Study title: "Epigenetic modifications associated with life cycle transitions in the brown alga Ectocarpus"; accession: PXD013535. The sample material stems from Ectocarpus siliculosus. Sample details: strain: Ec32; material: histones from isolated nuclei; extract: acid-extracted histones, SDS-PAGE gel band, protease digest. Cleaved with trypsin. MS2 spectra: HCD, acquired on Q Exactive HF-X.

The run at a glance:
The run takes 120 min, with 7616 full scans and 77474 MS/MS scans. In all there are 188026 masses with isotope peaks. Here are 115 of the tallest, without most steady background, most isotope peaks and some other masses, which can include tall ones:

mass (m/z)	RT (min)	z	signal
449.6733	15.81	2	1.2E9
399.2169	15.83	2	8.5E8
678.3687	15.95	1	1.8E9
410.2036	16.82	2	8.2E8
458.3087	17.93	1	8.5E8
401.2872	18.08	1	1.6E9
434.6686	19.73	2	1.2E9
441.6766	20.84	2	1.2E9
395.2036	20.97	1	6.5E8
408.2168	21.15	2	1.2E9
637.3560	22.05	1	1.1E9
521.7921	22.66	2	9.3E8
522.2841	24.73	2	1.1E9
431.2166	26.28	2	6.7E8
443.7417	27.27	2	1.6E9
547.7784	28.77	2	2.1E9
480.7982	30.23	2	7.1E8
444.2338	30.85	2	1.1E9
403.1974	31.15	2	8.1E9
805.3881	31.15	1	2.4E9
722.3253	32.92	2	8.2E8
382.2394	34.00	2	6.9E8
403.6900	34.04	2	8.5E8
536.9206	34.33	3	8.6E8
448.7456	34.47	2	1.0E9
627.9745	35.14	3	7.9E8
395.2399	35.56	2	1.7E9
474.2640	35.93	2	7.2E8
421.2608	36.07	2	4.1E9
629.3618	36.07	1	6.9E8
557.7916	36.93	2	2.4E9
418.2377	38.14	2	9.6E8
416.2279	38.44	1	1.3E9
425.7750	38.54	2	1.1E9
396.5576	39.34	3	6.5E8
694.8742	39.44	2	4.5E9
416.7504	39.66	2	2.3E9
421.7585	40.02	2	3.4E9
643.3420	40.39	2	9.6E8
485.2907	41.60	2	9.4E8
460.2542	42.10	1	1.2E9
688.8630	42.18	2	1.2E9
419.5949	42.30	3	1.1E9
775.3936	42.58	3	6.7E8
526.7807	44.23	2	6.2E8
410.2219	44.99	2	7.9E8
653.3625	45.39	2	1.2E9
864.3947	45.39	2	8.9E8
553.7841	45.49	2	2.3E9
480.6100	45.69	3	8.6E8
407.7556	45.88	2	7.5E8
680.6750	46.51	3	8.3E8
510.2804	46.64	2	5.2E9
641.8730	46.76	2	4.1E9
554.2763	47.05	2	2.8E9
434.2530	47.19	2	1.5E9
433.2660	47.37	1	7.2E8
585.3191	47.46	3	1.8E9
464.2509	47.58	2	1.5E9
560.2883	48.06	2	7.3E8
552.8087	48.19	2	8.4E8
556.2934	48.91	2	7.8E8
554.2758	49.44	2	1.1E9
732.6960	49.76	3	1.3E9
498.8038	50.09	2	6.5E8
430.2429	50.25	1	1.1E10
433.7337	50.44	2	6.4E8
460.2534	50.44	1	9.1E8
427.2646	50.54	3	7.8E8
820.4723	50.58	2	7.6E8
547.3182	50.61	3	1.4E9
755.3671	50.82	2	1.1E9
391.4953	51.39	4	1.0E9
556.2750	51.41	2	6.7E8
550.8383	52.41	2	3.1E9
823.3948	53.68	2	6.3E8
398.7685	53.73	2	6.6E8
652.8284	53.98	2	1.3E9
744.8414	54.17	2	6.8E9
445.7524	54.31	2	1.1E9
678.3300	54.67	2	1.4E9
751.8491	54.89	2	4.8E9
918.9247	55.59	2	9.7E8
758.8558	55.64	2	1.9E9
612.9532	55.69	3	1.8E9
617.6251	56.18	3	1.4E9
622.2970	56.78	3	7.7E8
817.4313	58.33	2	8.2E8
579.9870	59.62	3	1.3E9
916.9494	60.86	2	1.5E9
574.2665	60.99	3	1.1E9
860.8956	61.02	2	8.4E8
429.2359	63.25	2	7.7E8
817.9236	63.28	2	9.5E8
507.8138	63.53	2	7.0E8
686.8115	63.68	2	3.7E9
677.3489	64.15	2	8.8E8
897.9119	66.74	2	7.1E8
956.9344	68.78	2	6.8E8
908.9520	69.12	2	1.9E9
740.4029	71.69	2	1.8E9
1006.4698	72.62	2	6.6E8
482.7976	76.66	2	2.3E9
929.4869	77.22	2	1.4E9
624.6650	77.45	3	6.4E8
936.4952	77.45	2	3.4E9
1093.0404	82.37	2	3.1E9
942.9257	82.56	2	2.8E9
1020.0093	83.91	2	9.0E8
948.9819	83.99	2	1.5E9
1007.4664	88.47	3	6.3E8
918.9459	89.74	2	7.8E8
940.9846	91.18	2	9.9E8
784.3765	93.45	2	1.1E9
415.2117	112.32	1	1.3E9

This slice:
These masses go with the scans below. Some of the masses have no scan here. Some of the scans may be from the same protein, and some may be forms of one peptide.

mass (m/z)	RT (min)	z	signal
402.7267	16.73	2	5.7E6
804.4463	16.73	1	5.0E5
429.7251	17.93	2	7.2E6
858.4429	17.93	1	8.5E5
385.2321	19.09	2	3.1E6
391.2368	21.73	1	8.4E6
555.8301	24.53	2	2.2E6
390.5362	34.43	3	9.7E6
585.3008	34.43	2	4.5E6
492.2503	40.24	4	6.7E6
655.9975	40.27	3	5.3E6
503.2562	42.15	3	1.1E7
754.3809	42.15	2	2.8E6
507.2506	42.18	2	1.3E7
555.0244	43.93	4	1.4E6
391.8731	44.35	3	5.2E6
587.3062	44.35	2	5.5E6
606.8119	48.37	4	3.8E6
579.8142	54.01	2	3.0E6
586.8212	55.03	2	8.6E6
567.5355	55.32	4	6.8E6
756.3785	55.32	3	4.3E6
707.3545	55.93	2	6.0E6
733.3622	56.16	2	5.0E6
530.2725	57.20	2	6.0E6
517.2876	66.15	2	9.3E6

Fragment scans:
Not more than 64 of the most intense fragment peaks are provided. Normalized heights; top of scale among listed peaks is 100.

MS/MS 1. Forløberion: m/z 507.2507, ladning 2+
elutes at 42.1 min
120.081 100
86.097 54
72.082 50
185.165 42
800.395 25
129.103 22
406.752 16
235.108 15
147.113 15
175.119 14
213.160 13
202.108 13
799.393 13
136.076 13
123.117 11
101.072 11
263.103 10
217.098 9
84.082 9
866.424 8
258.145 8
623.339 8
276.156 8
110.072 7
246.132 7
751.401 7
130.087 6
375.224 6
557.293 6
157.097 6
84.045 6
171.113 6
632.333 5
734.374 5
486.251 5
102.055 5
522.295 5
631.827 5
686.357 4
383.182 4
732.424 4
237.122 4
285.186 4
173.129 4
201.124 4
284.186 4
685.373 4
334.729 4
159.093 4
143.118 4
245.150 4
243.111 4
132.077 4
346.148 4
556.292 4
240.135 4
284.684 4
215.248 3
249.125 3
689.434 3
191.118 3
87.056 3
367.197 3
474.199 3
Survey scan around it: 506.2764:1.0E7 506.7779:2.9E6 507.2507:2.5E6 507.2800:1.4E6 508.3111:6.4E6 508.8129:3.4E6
Peaks accounted for: 120.081 (imm(F)), 72.082 (imm(V)), 129.103 (y1-H2O), 235.108 (a2), 147.113 (y1), 101.072 (imm(Q)), 263.103 (b2), 84.082 (imm(K-NH3)), 866.424 (y7), 258.145 (y2-H2O), 623.339 (y5), 276.156 (y2), 751.401 (y6), 130.087 (y1-NH3), 375.224 (y3), 84.045 (imm(E-H2O)), 734.374 (y6-NH3), 102.055 (imm(E)), 522.295 (y4), 367.197 (y6-H2O²⁺), 474.199 (b4-H2O)
First choice: FDQTFVEK (99%)

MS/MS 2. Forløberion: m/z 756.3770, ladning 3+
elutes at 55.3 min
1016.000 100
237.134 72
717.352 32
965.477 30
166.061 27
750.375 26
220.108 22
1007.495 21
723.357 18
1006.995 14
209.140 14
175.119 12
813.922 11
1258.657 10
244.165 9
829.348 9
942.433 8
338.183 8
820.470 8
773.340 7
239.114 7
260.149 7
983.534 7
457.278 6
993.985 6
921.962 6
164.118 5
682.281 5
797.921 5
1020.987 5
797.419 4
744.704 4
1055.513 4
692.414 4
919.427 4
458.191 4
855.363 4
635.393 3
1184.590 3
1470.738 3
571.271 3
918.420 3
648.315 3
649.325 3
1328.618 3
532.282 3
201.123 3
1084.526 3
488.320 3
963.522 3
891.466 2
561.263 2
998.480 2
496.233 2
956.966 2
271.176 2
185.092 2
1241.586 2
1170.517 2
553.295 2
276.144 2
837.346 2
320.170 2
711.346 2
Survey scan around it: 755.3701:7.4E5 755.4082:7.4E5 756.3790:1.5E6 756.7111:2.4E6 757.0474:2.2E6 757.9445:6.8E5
Peaks accounted for: 1016.000 (y17²⁺), 237.134 (b2), 965.477 (y16²⁺), 750.375 (parent-H2O³⁺), 1007.495 (y17-NH3²⁺), 723.357 (y18³⁺), 1006.995 (y17-H2O²⁺), 209.140 (a2), 175.119 (y1), 813.922 (y13²⁺), 1258.657 (y10), 338.183 (b3), 820.470 (y7), 239.114 (int. HT), 983.534 (y8), 921.962 (y15²⁺), 635.393 (y5), 1470.738 (y12), 201.123 (int. TV), 1084.526 (y18²⁺), 488.320 (y4), 496.233 (b9-H2O²⁺), 956.966 (y16-NH3²⁺), 271.176 (y2-NH3), 320.170 (b3-H2O)
First choice: VHTSTDRPDFQYGQFTVIR (99%)

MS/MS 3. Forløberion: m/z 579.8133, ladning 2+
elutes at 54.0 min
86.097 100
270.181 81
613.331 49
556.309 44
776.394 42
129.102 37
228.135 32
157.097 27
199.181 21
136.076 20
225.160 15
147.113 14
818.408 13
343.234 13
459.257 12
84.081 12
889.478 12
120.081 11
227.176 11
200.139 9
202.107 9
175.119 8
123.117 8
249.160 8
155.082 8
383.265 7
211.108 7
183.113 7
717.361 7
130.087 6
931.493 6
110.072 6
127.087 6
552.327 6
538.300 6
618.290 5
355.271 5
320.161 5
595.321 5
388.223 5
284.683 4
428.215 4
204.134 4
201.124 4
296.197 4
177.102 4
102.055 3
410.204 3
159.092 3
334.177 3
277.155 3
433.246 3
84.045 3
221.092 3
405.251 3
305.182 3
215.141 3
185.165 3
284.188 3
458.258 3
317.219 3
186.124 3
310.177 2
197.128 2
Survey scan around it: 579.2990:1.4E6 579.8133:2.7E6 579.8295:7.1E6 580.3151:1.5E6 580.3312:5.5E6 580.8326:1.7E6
Peaks accounted for: 86.097 (imm(L/I)), 129.102 (y1-H2O), 228.135 (b2), 147.113 (y1), 818.408 (y7), 343.234 (y3), 84.081 (imm(K-NH3)), 200.139 (a2), 211.108 (b2-NH3), 717.361 (y6), 130.087 (y1-NH3), 931.493 (y8), 618.290 (y5), 458.258 (y4)
First choice: LNITVC(cam)DPVK (99%)

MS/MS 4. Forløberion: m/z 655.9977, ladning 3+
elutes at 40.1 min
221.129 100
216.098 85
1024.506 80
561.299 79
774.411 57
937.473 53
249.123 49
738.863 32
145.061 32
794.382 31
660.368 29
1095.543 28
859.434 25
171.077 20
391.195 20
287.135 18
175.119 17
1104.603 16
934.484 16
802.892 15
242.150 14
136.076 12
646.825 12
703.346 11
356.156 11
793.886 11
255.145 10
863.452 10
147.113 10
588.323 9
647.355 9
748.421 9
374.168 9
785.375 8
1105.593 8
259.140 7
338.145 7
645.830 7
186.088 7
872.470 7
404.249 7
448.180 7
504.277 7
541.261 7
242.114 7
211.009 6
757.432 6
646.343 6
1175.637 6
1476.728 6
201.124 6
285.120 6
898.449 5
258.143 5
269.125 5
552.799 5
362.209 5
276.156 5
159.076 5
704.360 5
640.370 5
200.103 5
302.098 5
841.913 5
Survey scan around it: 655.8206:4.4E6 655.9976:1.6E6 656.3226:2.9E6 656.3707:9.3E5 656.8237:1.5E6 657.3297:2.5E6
Peaks accounted for: 221.129 (a2), 561.299 (b5), 249.123 (b2), 738.863 (y14²⁺), 794.382 (y15-NH3²⁺), 859.434 (y16²⁺), 1104.603 (y10), 934.484 (y8), 802.892 (y15²⁺), 242.150 (int. LQ), 703.346 (y13²⁺), 793.886 (y15-H2O²⁺), 863.452 (y7), 147.113 (y1), 588.323 (y11²⁺), 748.421 (y6), 645.830 (y12²⁺), 404.249 (y3), 1175.637 (y11), 1476.728 (y14), 258.143 (y2-H2O), 552.799 (y10²⁺), 362.209 (b3), 276.156 (y2), 200.103 (int. QA), 302.098 (int. ADD)
First choice: TFLQADDAGLADTKDKEK (99%)

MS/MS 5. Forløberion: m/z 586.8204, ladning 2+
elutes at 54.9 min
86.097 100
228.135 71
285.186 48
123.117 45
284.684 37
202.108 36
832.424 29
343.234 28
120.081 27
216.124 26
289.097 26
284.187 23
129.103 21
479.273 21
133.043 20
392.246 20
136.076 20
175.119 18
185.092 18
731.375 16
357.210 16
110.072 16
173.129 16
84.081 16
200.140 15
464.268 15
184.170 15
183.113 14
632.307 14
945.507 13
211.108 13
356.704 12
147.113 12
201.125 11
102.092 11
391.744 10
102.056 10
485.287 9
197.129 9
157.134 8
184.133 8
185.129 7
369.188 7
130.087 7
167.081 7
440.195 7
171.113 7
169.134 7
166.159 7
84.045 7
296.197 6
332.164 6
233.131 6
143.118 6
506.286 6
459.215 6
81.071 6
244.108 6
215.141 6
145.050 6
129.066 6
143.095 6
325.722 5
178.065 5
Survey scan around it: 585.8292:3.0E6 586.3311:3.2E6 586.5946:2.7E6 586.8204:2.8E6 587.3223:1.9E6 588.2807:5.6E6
Relative to scan 3, this peptide measures about 14.01 Da heavier. The peaks in common include scan 3's b2, y1 and y3. Shifted by that mass: that scan's y5 to 632.307, y6 to 731.375, y7 to 832.424, y8 to 945.507.
Peaks accounted for: 86.097 (imm(L/I)), 228.135 (b2), 832.424 (y7), 343.234 (y3), 129.103 (y1-H2O), 731.375 (y6), 84.081 (imm(K-NH3)), 200.140 (a2), 632.307 (y5), 945.507 (y8), 211.108 (b2-NH3), 147.113 (y1), 130.087 (y1-NH3)
First choice: LNITVC(pam)DPVK (75%)

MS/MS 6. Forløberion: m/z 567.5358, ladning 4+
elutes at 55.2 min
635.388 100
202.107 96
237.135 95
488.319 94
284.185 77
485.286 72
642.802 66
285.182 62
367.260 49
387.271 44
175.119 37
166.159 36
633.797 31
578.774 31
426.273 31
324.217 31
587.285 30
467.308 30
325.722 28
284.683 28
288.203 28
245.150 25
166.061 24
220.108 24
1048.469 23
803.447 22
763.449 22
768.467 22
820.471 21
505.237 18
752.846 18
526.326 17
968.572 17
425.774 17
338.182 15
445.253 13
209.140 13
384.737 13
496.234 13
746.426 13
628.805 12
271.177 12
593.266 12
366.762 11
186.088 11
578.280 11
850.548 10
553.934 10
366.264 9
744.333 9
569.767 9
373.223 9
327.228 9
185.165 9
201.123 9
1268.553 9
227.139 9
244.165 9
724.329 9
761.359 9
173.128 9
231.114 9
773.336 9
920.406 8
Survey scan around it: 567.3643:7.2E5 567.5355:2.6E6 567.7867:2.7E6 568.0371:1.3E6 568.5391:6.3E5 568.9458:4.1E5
The same neutral mass as scan 2, in a different charge state and at about the same time. Shared peaks include scan 2's b2, b3, y1, y4, y5 and y7.
Peaks accounted for: 635.388 (y5), 237.135 (b2), 488.319 (y4), 642.802 (b11²⁺), 387.271 (y3), 175.119 (y1), 633.797 (b11-H2O²⁺), 578.774 (b10²⁺), 288.203 (y2), 803.447 (y7-NH3), 763.449 (y6), 820.471 (y7), 505.237 (b9²⁺), 752.846 (b13²⁺), 338.182 (b3), 209.140 (a2), 496.234 (b9-H2O²⁺), 746.426 (y6-NH3), 271.177 (y2-NH3), 186.088 (int. GQ), 744.333 (b13-NH3²⁺), 569.767 (b10-H2O²⁺), 373.223 (y6-H2O²⁺), 201.123 (int. TV), 724.329 (b12²⁺), 173.128 (int. TV-CO)
First choice: VHTSTDRPDFQYGQFTVIR (99%)

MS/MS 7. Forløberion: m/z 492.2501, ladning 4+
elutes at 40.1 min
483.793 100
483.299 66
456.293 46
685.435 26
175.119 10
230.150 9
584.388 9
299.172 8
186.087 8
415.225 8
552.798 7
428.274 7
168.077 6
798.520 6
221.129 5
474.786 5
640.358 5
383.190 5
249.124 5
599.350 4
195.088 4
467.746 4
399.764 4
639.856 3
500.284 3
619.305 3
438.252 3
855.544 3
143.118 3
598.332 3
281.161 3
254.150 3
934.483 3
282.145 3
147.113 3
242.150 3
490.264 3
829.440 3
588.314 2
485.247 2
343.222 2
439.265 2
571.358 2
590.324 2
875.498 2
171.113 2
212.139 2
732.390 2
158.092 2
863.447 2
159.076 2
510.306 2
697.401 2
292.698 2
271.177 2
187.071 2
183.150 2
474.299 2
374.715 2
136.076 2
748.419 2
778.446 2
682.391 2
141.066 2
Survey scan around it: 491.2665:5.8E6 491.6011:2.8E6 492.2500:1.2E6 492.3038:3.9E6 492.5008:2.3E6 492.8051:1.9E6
The same neutral mass as scan 4, at another charge and at about the same time. Recurring here: that scan's b2, y1, y6, y7, y8, y10²⁺ and y11²⁺.
Peaks accounted for: 552.798 (y10²⁺), 221.129 (a2), 249.124 (b2), 467.746 (y8²⁺), 934.483 (y8), 147.113 (y1), 490.264 (b4), 588.314 (y11²⁺), 863.447 (y7), 374.715 (y6²⁺), 748.419 (y6)
First choice: TFLQADDAGLADTKDKEK (90%)

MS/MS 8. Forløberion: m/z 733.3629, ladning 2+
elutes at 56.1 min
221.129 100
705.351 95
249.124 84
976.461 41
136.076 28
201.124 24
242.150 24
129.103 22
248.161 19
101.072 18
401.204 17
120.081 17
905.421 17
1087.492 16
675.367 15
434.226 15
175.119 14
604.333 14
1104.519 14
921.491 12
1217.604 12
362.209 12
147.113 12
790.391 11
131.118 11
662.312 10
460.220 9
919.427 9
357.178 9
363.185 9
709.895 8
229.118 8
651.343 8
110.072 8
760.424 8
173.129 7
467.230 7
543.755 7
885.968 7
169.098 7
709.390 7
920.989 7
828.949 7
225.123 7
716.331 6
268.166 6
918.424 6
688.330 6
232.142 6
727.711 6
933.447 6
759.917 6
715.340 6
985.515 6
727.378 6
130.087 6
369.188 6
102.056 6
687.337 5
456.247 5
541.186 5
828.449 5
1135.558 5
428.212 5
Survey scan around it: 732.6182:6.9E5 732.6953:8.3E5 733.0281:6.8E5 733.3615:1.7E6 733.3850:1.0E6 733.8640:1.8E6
Against scan 4, the neutral mass is about 500.26 Da lighter. The peaks in common include scan 4's b2, b3 and y1. Moved by the same mass: scan 4's y6 to 248.161 (y2 here), y7 to 363.185 (y3 here), y8 to 434.226 (y4 here), y10 to 604.333 (y6 here), y11 to 675.367 (y7 here).
Peaks accounted for: 221.129 (a2), 249.124 (b2), 976.461 (y10), 242.150 (int. LQ), 129.103 (y1-H2O), 248.161 (y2), 101.072 (imm(Q)), 401.204 (int. LADT), 120.081 (imm(F)), 905.421 (y9), 1087.492 (y11-NH3), 675.367 (y7), 434.226 (y4), 604.333 (y6), 1104.519 (y11), 1217.604 (y12), 362.209 (b3), 147.113 (y1), 790.391 (y8), 919.427 (b9), 357.178 (int. DAGL), 363.185 (y3), 543.755 (y11-H2O²⁺), 130.087 (y1-NH3), 428.212 (int. LQAD)
First choice: TFLQADDAGLADTK (99%)

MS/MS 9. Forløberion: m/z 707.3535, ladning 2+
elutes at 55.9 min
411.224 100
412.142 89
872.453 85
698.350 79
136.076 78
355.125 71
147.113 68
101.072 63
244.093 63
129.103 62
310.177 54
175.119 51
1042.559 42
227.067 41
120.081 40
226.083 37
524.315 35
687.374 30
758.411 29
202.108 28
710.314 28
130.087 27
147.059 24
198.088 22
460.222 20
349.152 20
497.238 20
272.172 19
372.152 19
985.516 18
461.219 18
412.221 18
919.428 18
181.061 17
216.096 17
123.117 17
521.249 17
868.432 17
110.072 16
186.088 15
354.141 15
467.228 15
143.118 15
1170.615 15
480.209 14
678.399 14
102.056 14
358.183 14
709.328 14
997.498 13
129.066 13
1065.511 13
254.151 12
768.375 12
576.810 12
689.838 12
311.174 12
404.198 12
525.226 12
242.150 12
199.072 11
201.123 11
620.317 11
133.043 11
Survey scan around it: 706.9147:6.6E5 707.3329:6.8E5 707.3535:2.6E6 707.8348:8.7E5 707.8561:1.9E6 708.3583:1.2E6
Peaks accounted for: 411.224 (y3), 872.453 (y7), 698.350 (parent-H2O²⁺), 136.076 (imm(Y)), 355.125 (b3-NH3), 147.113 (y1), 101.072 (a1), 244.093 (b2), 129.103 (y1-H2O), 310.177 (y2), 1042.559 (y9), 227.067 (b2-NH3), 226.083 (b2-H2O), 687.374 (y5), 758.411 (y6), 710.314 (b7-NH3), 130.087 (y1-NH3), 349.152 (int. NAY), 372.152 (b3), 216.096 (a2), 186.088 (int. QG), 354.141 (b3-H2O), 1170.615 (y10), 709.328 (b7-H2O), 576.810 (y10-H2O²⁺)
First choice: QDQGINAYITYK (99%)

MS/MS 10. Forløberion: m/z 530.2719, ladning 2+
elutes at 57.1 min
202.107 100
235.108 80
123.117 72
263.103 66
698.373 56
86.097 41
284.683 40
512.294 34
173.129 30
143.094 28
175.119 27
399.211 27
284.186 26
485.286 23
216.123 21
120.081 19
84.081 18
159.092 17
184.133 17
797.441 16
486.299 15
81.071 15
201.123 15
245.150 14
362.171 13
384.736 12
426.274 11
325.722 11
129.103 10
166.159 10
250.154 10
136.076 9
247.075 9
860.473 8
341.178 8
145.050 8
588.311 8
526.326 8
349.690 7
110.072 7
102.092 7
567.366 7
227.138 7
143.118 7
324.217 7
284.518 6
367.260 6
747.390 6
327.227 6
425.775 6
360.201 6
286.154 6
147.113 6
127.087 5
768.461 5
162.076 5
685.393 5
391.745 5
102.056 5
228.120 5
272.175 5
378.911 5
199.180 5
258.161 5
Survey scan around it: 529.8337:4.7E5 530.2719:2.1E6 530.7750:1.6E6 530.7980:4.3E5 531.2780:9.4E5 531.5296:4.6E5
Peaks accounted for: 235.108 (a2), 263.103 (b2), 698.373 (y5), 86.097 (imm(L/I)), 512.294 (y4), 175.119 (y1), 399.211 (y3), 120.081 (imm(F)), 159.092 (imm(W)), 797.441 (y6), 362.171 (b3), 341.178 (y5-NH3²⁺), 349.690 (y5²⁺), 110.072 (imm(H))
First choice: DFVWLSHR (99%)

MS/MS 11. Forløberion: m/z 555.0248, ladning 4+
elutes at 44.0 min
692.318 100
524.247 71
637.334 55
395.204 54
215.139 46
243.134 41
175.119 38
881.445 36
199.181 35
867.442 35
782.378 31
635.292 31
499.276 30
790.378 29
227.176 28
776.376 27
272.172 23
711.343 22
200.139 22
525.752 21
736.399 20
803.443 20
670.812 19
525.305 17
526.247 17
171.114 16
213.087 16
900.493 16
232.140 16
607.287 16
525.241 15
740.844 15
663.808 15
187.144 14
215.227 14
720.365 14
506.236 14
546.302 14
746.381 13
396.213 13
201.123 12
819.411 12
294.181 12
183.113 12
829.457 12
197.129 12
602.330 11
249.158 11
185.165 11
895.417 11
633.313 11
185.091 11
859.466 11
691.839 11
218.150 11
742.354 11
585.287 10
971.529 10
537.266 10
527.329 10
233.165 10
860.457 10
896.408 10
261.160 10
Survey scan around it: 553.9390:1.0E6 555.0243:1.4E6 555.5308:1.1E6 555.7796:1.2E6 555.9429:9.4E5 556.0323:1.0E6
Peaks accounted for: 692.318 (b12²⁺), 524.247 (y4), 637.334 (y5), 395.204 (y3), 175.119 (y1), 790.378 (b14²⁺), 525.752 (b9²⁺), 736.399 (y6), 232.140 (y2), 740.844 (b13²⁺), 663.808 (b11²⁺), 506.236 (y4-H2O), 896.408 (b8-NH3)
First choice: KQAQQEAEHFEGPVLEYGR via the M+1 peak (98%)

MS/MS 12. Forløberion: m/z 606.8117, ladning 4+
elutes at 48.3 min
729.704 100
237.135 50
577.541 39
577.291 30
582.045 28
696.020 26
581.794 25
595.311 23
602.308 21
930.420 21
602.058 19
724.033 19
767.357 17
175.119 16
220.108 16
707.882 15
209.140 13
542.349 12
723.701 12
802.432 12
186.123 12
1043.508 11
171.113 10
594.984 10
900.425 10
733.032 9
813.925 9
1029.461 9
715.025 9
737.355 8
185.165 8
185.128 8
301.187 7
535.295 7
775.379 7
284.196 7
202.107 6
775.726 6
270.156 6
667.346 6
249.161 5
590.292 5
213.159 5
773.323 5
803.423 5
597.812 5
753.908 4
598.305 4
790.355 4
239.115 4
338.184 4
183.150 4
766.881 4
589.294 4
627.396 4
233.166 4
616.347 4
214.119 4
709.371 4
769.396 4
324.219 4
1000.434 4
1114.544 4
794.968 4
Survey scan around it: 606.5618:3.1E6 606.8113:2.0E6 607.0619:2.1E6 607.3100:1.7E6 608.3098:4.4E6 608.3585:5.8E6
Peaks accounted for: 729.704 (y18³⁺), 237.135 (b2), 582.045 (y19⁴⁺ iso1), 696.020 (y17³⁺), 581.794 (y19⁴⁺), 602.308 (parent-NH3⁴⁺), 602.058 (parent-H2O⁴⁺), 175.119 (y1), 707.882 (y11²⁺), 209.140 (a2), 594.984 (y14³⁺), 813.925 (y13²⁺), 775.379 (y19³⁺), 338.184 (b3), 627.396 (y5-NH3)
First choice: VHTSTDRPDFQYGQFTVIRR via the M+1 peak (90%)

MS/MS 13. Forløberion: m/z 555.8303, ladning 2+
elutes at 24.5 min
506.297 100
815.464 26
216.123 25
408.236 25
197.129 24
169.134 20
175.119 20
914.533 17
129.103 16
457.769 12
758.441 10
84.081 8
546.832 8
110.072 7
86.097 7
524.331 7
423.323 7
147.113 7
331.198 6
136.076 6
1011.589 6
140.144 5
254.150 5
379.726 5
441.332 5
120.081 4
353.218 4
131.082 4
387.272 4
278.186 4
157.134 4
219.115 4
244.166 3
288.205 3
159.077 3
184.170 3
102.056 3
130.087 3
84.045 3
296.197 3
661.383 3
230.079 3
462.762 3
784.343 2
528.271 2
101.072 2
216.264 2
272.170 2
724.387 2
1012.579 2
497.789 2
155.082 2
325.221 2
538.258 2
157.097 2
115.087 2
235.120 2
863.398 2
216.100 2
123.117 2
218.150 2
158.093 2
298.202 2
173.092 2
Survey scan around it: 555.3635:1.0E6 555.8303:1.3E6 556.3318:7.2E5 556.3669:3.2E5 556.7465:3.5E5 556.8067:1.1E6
Peaks accounted for: 506.297 (y9²⁺), 815.464 (y7), 408.236 (y7²⁺), 197.129 (b2), 169.134 (a2), 175.119 (y1), 914.533 (y8), 129.103 (int. VG-CO), 457.769 (y8²⁺), 758.441 (y6), 546.832 (parent-H2O²⁺), 110.072 (imm(H)), 86.097 (imm(L/I)), 524.331 (y4), 331.198 (y5²⁺), 1011.589 (y9), 254.150 (int. PVG), 379.726 (y6²⁺), 353.218 (b4), 387.272 (y3), 278.186 (b3-H2O), 288.205 (y2), 296.197 (b3), 661.383 (y5), 724.387 (b7), 497.789 (y9-NH3²⁺), 155.082 (int. GP), 157.097 (int. VG), 235.120 (int. PH), 158.093 (y1-NH3)
First choice: VPVGPHHVLR (99%)

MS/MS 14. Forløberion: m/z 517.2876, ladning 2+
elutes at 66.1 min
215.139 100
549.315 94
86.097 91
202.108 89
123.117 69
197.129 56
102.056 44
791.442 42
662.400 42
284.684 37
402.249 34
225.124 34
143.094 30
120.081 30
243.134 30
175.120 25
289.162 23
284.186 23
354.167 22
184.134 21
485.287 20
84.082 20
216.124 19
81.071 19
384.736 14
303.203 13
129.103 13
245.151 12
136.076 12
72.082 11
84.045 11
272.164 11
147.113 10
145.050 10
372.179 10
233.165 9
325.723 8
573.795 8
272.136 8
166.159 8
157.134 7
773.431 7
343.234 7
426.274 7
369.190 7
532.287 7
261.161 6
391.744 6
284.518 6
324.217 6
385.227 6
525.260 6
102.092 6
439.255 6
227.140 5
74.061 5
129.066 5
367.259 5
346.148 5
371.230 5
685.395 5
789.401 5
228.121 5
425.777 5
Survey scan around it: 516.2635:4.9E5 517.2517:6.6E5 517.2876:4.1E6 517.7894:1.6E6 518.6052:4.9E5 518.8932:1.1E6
Peaks accounted for: 215.139 (a2), 549.315 (y4), 86.097 (imm(L/I)), 102.056 (a1), 791.442 (y6), 662.400 (y5), 402.249 (y3), 225.124 (b2-H2O), 120.081 (imm(F)), 243.134 (b2), 175.120 (y1), 289.162 (y2), 354.167 (b3-H2O), 84.045 (imm(E-H2O)), 372.179 (b3), 233.165 (int. IF-CO), 272.136 (y2-NH3), 773.431 (y6-H2O), 532.287 (y4-NH3), 261.161 (int. IF)
First choice: ELEIFLNR (99%)

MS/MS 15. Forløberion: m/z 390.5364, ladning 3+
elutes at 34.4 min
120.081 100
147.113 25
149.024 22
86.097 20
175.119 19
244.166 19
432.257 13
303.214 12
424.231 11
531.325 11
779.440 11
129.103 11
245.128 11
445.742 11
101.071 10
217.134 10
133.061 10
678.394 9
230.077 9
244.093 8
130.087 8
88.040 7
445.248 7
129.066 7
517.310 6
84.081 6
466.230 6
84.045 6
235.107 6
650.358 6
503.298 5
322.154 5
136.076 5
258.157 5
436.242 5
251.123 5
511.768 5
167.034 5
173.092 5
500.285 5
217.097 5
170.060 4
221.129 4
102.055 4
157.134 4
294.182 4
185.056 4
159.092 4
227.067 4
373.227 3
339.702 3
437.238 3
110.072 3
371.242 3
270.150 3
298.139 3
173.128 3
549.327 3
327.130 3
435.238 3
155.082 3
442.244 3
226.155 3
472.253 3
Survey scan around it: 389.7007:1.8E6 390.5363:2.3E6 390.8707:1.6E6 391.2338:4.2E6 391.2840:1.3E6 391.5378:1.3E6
Against scan 1, the neutral mass is about 156.10 Da heavier. Moved by the same mass: that scan's y1 to 303.214 (y2 here), y2 to 432.257 (y3 here), y3 to 531.325 (y4 here), y4 to 678.394 (y5 here), y5 to 779.440 (y6 here).
Peaks accounted for: 120.081 (imm(F)), 175.119 (y1), 432.257 (y3), 303.214 (y2), 531.325 (y4), 779.440 (y6), 445.742 (y7-NH3²⁺), 101.071 (imm(Q)), 678.394 (y5), 88.040 (imm(D)), 445.248 (y7-H2O²⁺), 84.081 (imm(K-NH3)), 84.045 (imm(E-H2O)), 235.107 (a2), 511.768 (y8²⁺), 102.055 (imm(E)), 339.702 (y5²⁺)
First choice: FDQTFVEKR (99%)

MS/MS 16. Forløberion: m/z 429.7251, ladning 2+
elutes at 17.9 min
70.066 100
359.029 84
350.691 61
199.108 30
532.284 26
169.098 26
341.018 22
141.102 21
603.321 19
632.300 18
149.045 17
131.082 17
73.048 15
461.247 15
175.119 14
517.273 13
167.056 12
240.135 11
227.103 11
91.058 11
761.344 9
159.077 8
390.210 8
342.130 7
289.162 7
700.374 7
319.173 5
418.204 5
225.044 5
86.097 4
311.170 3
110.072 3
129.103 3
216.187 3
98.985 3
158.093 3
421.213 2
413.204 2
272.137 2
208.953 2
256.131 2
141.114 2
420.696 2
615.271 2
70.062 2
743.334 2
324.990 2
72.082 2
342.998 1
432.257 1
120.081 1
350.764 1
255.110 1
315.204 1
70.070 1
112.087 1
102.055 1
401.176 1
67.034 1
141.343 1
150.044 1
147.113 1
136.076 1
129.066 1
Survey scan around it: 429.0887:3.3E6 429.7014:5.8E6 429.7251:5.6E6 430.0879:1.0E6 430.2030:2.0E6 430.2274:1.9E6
Peaks accounted for: 70.066 (imm(P)), 350.691 (y8²⁺), 532.284 (y6), 169.098 (int. AP), 141.102 (int. AP-CO), 603.321 (y7), 131.082 (a2), 461.247 (y5), 175.119 (y1), 240.135 (int. APA), 159.077 (b2), 390.210 (y4), 700.374 (y8), 319.173 (y3), 311.170 (int. APAA), 158.093 (y1-NH3), 421.213 (parent-NH3²⁺), 256.131 (b3), 112.087 (imm(R-NH3)), 129.066 (int. AG)
First choice: SAPAAAAGSR (99%)

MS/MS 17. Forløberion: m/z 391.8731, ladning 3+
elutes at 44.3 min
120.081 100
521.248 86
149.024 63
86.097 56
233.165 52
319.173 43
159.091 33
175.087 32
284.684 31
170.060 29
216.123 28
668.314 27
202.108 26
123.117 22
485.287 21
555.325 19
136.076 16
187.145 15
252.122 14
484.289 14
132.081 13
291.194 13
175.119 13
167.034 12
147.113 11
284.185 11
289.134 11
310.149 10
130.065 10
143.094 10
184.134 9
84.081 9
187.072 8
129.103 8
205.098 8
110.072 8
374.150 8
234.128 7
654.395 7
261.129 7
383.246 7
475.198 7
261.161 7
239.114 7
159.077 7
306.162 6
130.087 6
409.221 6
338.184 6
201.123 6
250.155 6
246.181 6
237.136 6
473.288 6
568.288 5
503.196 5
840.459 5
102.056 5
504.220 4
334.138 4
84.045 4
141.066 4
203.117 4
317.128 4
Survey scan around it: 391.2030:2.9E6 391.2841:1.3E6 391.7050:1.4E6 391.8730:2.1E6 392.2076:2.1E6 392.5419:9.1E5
Peaks accounted for: 120.081 (imm(F)), 159.091 (imm(W)), 555.325 (y5), 484.289 (y4), 147.113 (y1), 310.149 (int. ATH), 84.081 (imm(K-NH3)), 129.103 (y1-H2O), 110.072 (imm(H)), 654.395 (y6), 306.162 (a2), 130.087 (y1-NH3), 409.221 (int. VATH), 338.184 (int. THV), 246.181 (y2), 840.459 (y8), 102.056 (imm(E)), 334.138 (int. FGE), 84.045 (imm(E-H2O))
First choice: WFGEVATHVK (99%)

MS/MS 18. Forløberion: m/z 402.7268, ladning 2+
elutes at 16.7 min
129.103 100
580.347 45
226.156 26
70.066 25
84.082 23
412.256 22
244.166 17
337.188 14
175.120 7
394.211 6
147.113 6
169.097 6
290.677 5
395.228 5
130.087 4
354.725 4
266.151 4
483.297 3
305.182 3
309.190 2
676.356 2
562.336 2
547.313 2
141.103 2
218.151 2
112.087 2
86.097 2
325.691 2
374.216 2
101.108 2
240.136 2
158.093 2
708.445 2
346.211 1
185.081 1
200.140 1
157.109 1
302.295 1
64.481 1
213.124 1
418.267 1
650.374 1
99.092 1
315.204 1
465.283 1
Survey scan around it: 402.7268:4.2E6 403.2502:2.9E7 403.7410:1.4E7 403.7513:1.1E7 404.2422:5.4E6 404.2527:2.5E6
Peaks accounted for: 129.103 (y1-H2O), 84.082 (imm(K-NH3)), 394.211 (parent-NH3²⁺), 147.113 (y1), 130.087 (y1-NH3), 305.182 (y3), 676.356 (y6), 547.313 (y5), 218.151 (y2), 86.097 (imm(L/I)), 101.108 (a1), 240.136 (b2-H2O), 200.140 (y2-H2O), 418.267 (y4)
First choice: KEEISAK (90%)

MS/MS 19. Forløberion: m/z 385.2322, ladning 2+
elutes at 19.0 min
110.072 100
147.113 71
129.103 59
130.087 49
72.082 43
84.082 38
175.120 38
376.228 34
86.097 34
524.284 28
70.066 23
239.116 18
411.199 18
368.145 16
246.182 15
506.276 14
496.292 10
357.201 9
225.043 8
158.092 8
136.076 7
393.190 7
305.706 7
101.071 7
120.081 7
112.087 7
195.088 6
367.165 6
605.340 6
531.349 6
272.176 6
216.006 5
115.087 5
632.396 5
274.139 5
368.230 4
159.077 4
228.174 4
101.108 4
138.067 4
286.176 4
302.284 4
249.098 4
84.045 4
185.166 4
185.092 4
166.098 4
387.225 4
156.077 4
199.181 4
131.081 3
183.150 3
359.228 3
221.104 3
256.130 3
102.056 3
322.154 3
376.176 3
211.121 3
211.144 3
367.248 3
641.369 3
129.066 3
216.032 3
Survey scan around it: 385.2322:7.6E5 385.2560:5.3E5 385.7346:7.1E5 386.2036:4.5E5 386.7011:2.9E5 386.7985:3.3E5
Peaks accounted for: 110.072 (imm(H)), 147.113 (y1), 129.103 (y1-H2O), 130.087 (y1-NH3), 72.082 (imm(V)), 84.082 (imm(K-NH3)), 376.228 (parent-H2O²⁺), 86.097 (imm(L/I)), 524.284 (b5), 239.116 (b2), 411.199 (b4), 246.182 (y2), 506.276 (b5-H2O), 496.292 (a5), 393.190 (b4-H2O), 605.340 (b6-H2O), 531.349 (y5), 632.396 (y6), 274.139 (int. TTA), 101.108 (imm(K)), 286.176 (int. TAL), 387.225 (int. TTAL), 221.104 (b2-H2O), 256.130 (int. TTA-H2O), 322.154 (b3-H2O), 211.121 (a2)
First choice: HTTALVK (98%)

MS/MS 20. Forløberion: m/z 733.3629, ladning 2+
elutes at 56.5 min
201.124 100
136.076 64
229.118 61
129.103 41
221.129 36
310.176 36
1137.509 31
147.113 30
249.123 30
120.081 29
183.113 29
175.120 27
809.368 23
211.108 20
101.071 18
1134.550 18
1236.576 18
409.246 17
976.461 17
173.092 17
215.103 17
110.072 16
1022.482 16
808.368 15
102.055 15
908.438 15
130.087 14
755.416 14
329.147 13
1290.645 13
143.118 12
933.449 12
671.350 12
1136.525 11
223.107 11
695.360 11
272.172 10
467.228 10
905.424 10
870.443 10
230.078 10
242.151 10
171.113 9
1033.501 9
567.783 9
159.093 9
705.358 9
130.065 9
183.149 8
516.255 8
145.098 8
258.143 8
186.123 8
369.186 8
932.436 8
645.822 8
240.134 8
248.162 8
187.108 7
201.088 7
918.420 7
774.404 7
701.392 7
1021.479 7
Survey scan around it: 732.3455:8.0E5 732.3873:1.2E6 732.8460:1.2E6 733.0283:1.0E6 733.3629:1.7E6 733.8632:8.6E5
The same precursor as scan 8 and at about the same time. Shared peaks include scan 8's b2, y1, y2, y9 and y10.
Peaks accounted for: 129.103 (y1-H2O), 221.129 (a2), 147.113 (y1), 249.123 (b2), 120.081 (imm(F)), 101.071 (imm(Q)), 976.461 (y10), 130.087 (y1-NH3), 905.424 (y9), 248.162 (y2)
First choice: TFLQADDAGLADTK (90%)

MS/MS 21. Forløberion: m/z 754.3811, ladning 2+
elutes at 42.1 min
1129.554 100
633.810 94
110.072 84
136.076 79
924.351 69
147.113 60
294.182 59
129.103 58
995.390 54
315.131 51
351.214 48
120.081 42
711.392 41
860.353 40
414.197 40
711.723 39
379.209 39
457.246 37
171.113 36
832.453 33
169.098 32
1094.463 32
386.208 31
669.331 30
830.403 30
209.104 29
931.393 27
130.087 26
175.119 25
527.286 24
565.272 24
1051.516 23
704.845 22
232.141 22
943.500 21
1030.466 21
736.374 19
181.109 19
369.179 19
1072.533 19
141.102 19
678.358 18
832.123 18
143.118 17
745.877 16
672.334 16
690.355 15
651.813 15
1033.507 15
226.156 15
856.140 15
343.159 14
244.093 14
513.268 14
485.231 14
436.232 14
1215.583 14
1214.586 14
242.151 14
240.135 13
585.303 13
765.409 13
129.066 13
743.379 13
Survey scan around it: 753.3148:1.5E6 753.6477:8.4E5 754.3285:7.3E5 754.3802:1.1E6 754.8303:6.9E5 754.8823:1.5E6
Peaks accounted for: 1129.554 (y10), 633.810 (y11²⁺), 110.072 (imm(H)), 136.076 (imm(Y)), 147.113 (y1), 294.182 (y2), 129.103 (y1-H2O), 351.214 (a4), 120.081 (imm(F)), 379.209 (b4), 457.246 (y3), 171.113 (b2), 669.331 (y12²⁺), 830.403 (y7), 209.104 (int. AH), 130.087 (y1-NH3), 565.272 (b6), 1051.516 (b11), 704.845 (y13²⁺), 943.500 (y8), 181.109 (int. AH-CO), 1072.533 (y9), 678.358 (b7), 143.118 (a2), 745.877 (parent-NH3²⁺), 672.334 (y5), 1033.507 (b11-H2O), 436.232 (b5), 1215.583 (b12 iso1), 1214.586 (b12), 242.151 (b3), 585.303 (y4), 743.379 (y6)
First choice: VAAHGELSASQYFK (99%)
Another precursor seems to contribute: AGADVVAPSDM(ox)MDGR (2+, m/z 754.33): 129.066 (b2), 175.119 (y1), 232.141 (y2), 315.131 (b4), 414.197 (b5), 513.268 (b6), 924.351 (y8), 995.390 (y9), 1094.463 (y10)

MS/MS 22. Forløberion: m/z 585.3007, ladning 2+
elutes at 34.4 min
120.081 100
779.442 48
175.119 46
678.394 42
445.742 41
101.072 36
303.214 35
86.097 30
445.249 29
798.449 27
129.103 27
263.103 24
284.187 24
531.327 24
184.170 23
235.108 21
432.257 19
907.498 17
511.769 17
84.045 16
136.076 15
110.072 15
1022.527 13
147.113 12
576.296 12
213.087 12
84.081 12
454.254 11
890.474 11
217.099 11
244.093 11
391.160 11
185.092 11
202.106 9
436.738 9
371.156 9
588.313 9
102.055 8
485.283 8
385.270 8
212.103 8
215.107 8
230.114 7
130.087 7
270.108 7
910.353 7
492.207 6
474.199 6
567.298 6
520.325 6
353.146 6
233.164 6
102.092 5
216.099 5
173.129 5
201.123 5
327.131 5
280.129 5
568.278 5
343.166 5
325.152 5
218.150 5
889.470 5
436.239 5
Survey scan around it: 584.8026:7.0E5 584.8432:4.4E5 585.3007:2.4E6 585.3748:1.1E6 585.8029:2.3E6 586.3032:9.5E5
The same neutral mass as scan 15, in a different charge state and at about the same time. Recurring here: scan 15's y1, y2, y3, y4, y5, y6 and y8²⁺.
Peaks accounted for: 120.081 (imm(F)), 779.442 (y6), 175.119 (y1), 678.394 (y5), 445.742 (y7-NH3²⁺), 101.072 (imm(Q)), 303.214 (y2), 445.249 (y7-H2O²⁺), 263.103 (b2), 531.327 (y4), 235.108 (a2), 432.257 (y3), 907.498 (y7), 511.769 (y8²⁺), 84.045 (imm(E-H2O)), 1022.527 (y8), 576.296 (parent-H2O²⁺), 84.081 (imm(K-NH3)), 454.254 (y7²⁺), 890.474 (y7-NH3), 244.093 (int. DQ), 391.160 (b3), 102.055 (imm(E)), 212.103 (int. QT-H2O), 230.114 (int. QT), 492.207 (b4), 474.199 (b4-H2O), 216.099 (int. DQ-CO)
First choice: FDQTFVEKR (99%)

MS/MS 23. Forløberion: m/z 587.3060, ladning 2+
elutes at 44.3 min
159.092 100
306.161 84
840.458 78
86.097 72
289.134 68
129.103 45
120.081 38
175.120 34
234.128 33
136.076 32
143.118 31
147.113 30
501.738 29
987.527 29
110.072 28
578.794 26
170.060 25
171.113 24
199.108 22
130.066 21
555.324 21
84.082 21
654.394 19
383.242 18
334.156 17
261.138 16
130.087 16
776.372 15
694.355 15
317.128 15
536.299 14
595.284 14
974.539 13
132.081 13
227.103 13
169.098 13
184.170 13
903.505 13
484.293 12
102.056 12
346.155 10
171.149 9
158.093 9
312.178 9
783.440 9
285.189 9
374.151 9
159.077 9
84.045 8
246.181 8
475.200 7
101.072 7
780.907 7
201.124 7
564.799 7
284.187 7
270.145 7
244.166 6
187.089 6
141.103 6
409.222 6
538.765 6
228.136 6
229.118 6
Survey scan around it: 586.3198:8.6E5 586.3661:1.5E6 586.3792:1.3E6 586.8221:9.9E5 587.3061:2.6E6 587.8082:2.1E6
Same neutral mass as scan 17, at another charge and at about the same time. Shared peaks include that scan's y1, y2, y4, y5, y6 and y8.
Peaks accounted for: 159.092 (imm(W)), 306.161 (a2), 840.458 (y8), 129.103 (y1-H2O), 120.081 (imm(F)), 147.113 (y1), 987.527 (y9), 110.072 (imm(H)), 578.794 (parent-NH3²⁺), 555.324 (y5), 84.082 (imm(K-NH3)), 654.394 (y6), 383.242 (y3), 334.156 (b2), 130.087 (y1-NH3), 484.293 (y4), 102.056 (imm(E)), 783.440 (y7), 84.045 (imm(E-H2O)), 246.181 (y2), 409.222 (int. VATH)
First choice: WFGEVATHVK (99%)

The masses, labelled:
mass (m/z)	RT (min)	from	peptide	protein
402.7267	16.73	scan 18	KEEISAK	SNX1
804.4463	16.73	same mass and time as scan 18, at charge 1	KEEISAK	SNX1
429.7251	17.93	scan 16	SAPAAAAGSR	SNX1
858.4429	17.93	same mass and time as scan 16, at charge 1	SAPAAAAGSR	SNX1
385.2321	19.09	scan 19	HTTALVK	SNX1
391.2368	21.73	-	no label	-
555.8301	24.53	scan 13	VPVGPHHVLR	SNX1
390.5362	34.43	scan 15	FDQTFVEKR	SNX1
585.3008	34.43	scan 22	FDQTFVEKR	SNX1
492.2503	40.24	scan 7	TFLQADDAGLADTKDKEK	SNX1
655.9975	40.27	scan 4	TFLQADDAGLADTKDKEK	SNX1
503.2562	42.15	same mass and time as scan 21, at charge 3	VAAHGELSASQYFK	SNX1
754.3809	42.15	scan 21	VAAHGELSASQYFK	SNX1
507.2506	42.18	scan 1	FDQTFVEK	SNX1
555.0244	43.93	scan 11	KQAQQEAEHFEGPVLEYGR via the M+1 peak	SNX1
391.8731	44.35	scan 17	WFGEVATHVK	SNX1
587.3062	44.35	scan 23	WFGEVATHVK	SNX1
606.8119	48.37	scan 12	VHTSTDRPDFQYGQFTVIRR via the M+1 peak	SNX1
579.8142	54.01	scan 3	LNITVC(cam)DPVK	SNX1
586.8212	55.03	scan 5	LNITVC(pam)DPVK (uncertain)	SNX1, if the peptide is right
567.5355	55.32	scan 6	VHTSTDRPDFQYGQFTVIR	SNX1
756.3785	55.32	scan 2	VHTSTDRPDFQYGQFTVIR	SNX1
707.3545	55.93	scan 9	QDQGINAYITYK	SNX1
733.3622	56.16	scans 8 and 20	TFLQADDAGLADTK	SNX1
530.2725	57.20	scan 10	DFVWLSHR	SNX1
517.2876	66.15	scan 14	ELEIFLNR	SNX1

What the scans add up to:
- Scans 1, 2, 3, 4, 6, 7, 8, 9, 10, 11, 12, 13, 14, 15, 16, 17, 18, 19, 20, 21, 22 and 23: 17 peptides of Sorting nexin 1 (SNX1, D8LM83). These scans cover residues 20-71, 74-81, 103-111, 114-153, 157-176, 184-190, 217-223 and 272-290 of its 434 residues. Scan 5 may belong here too.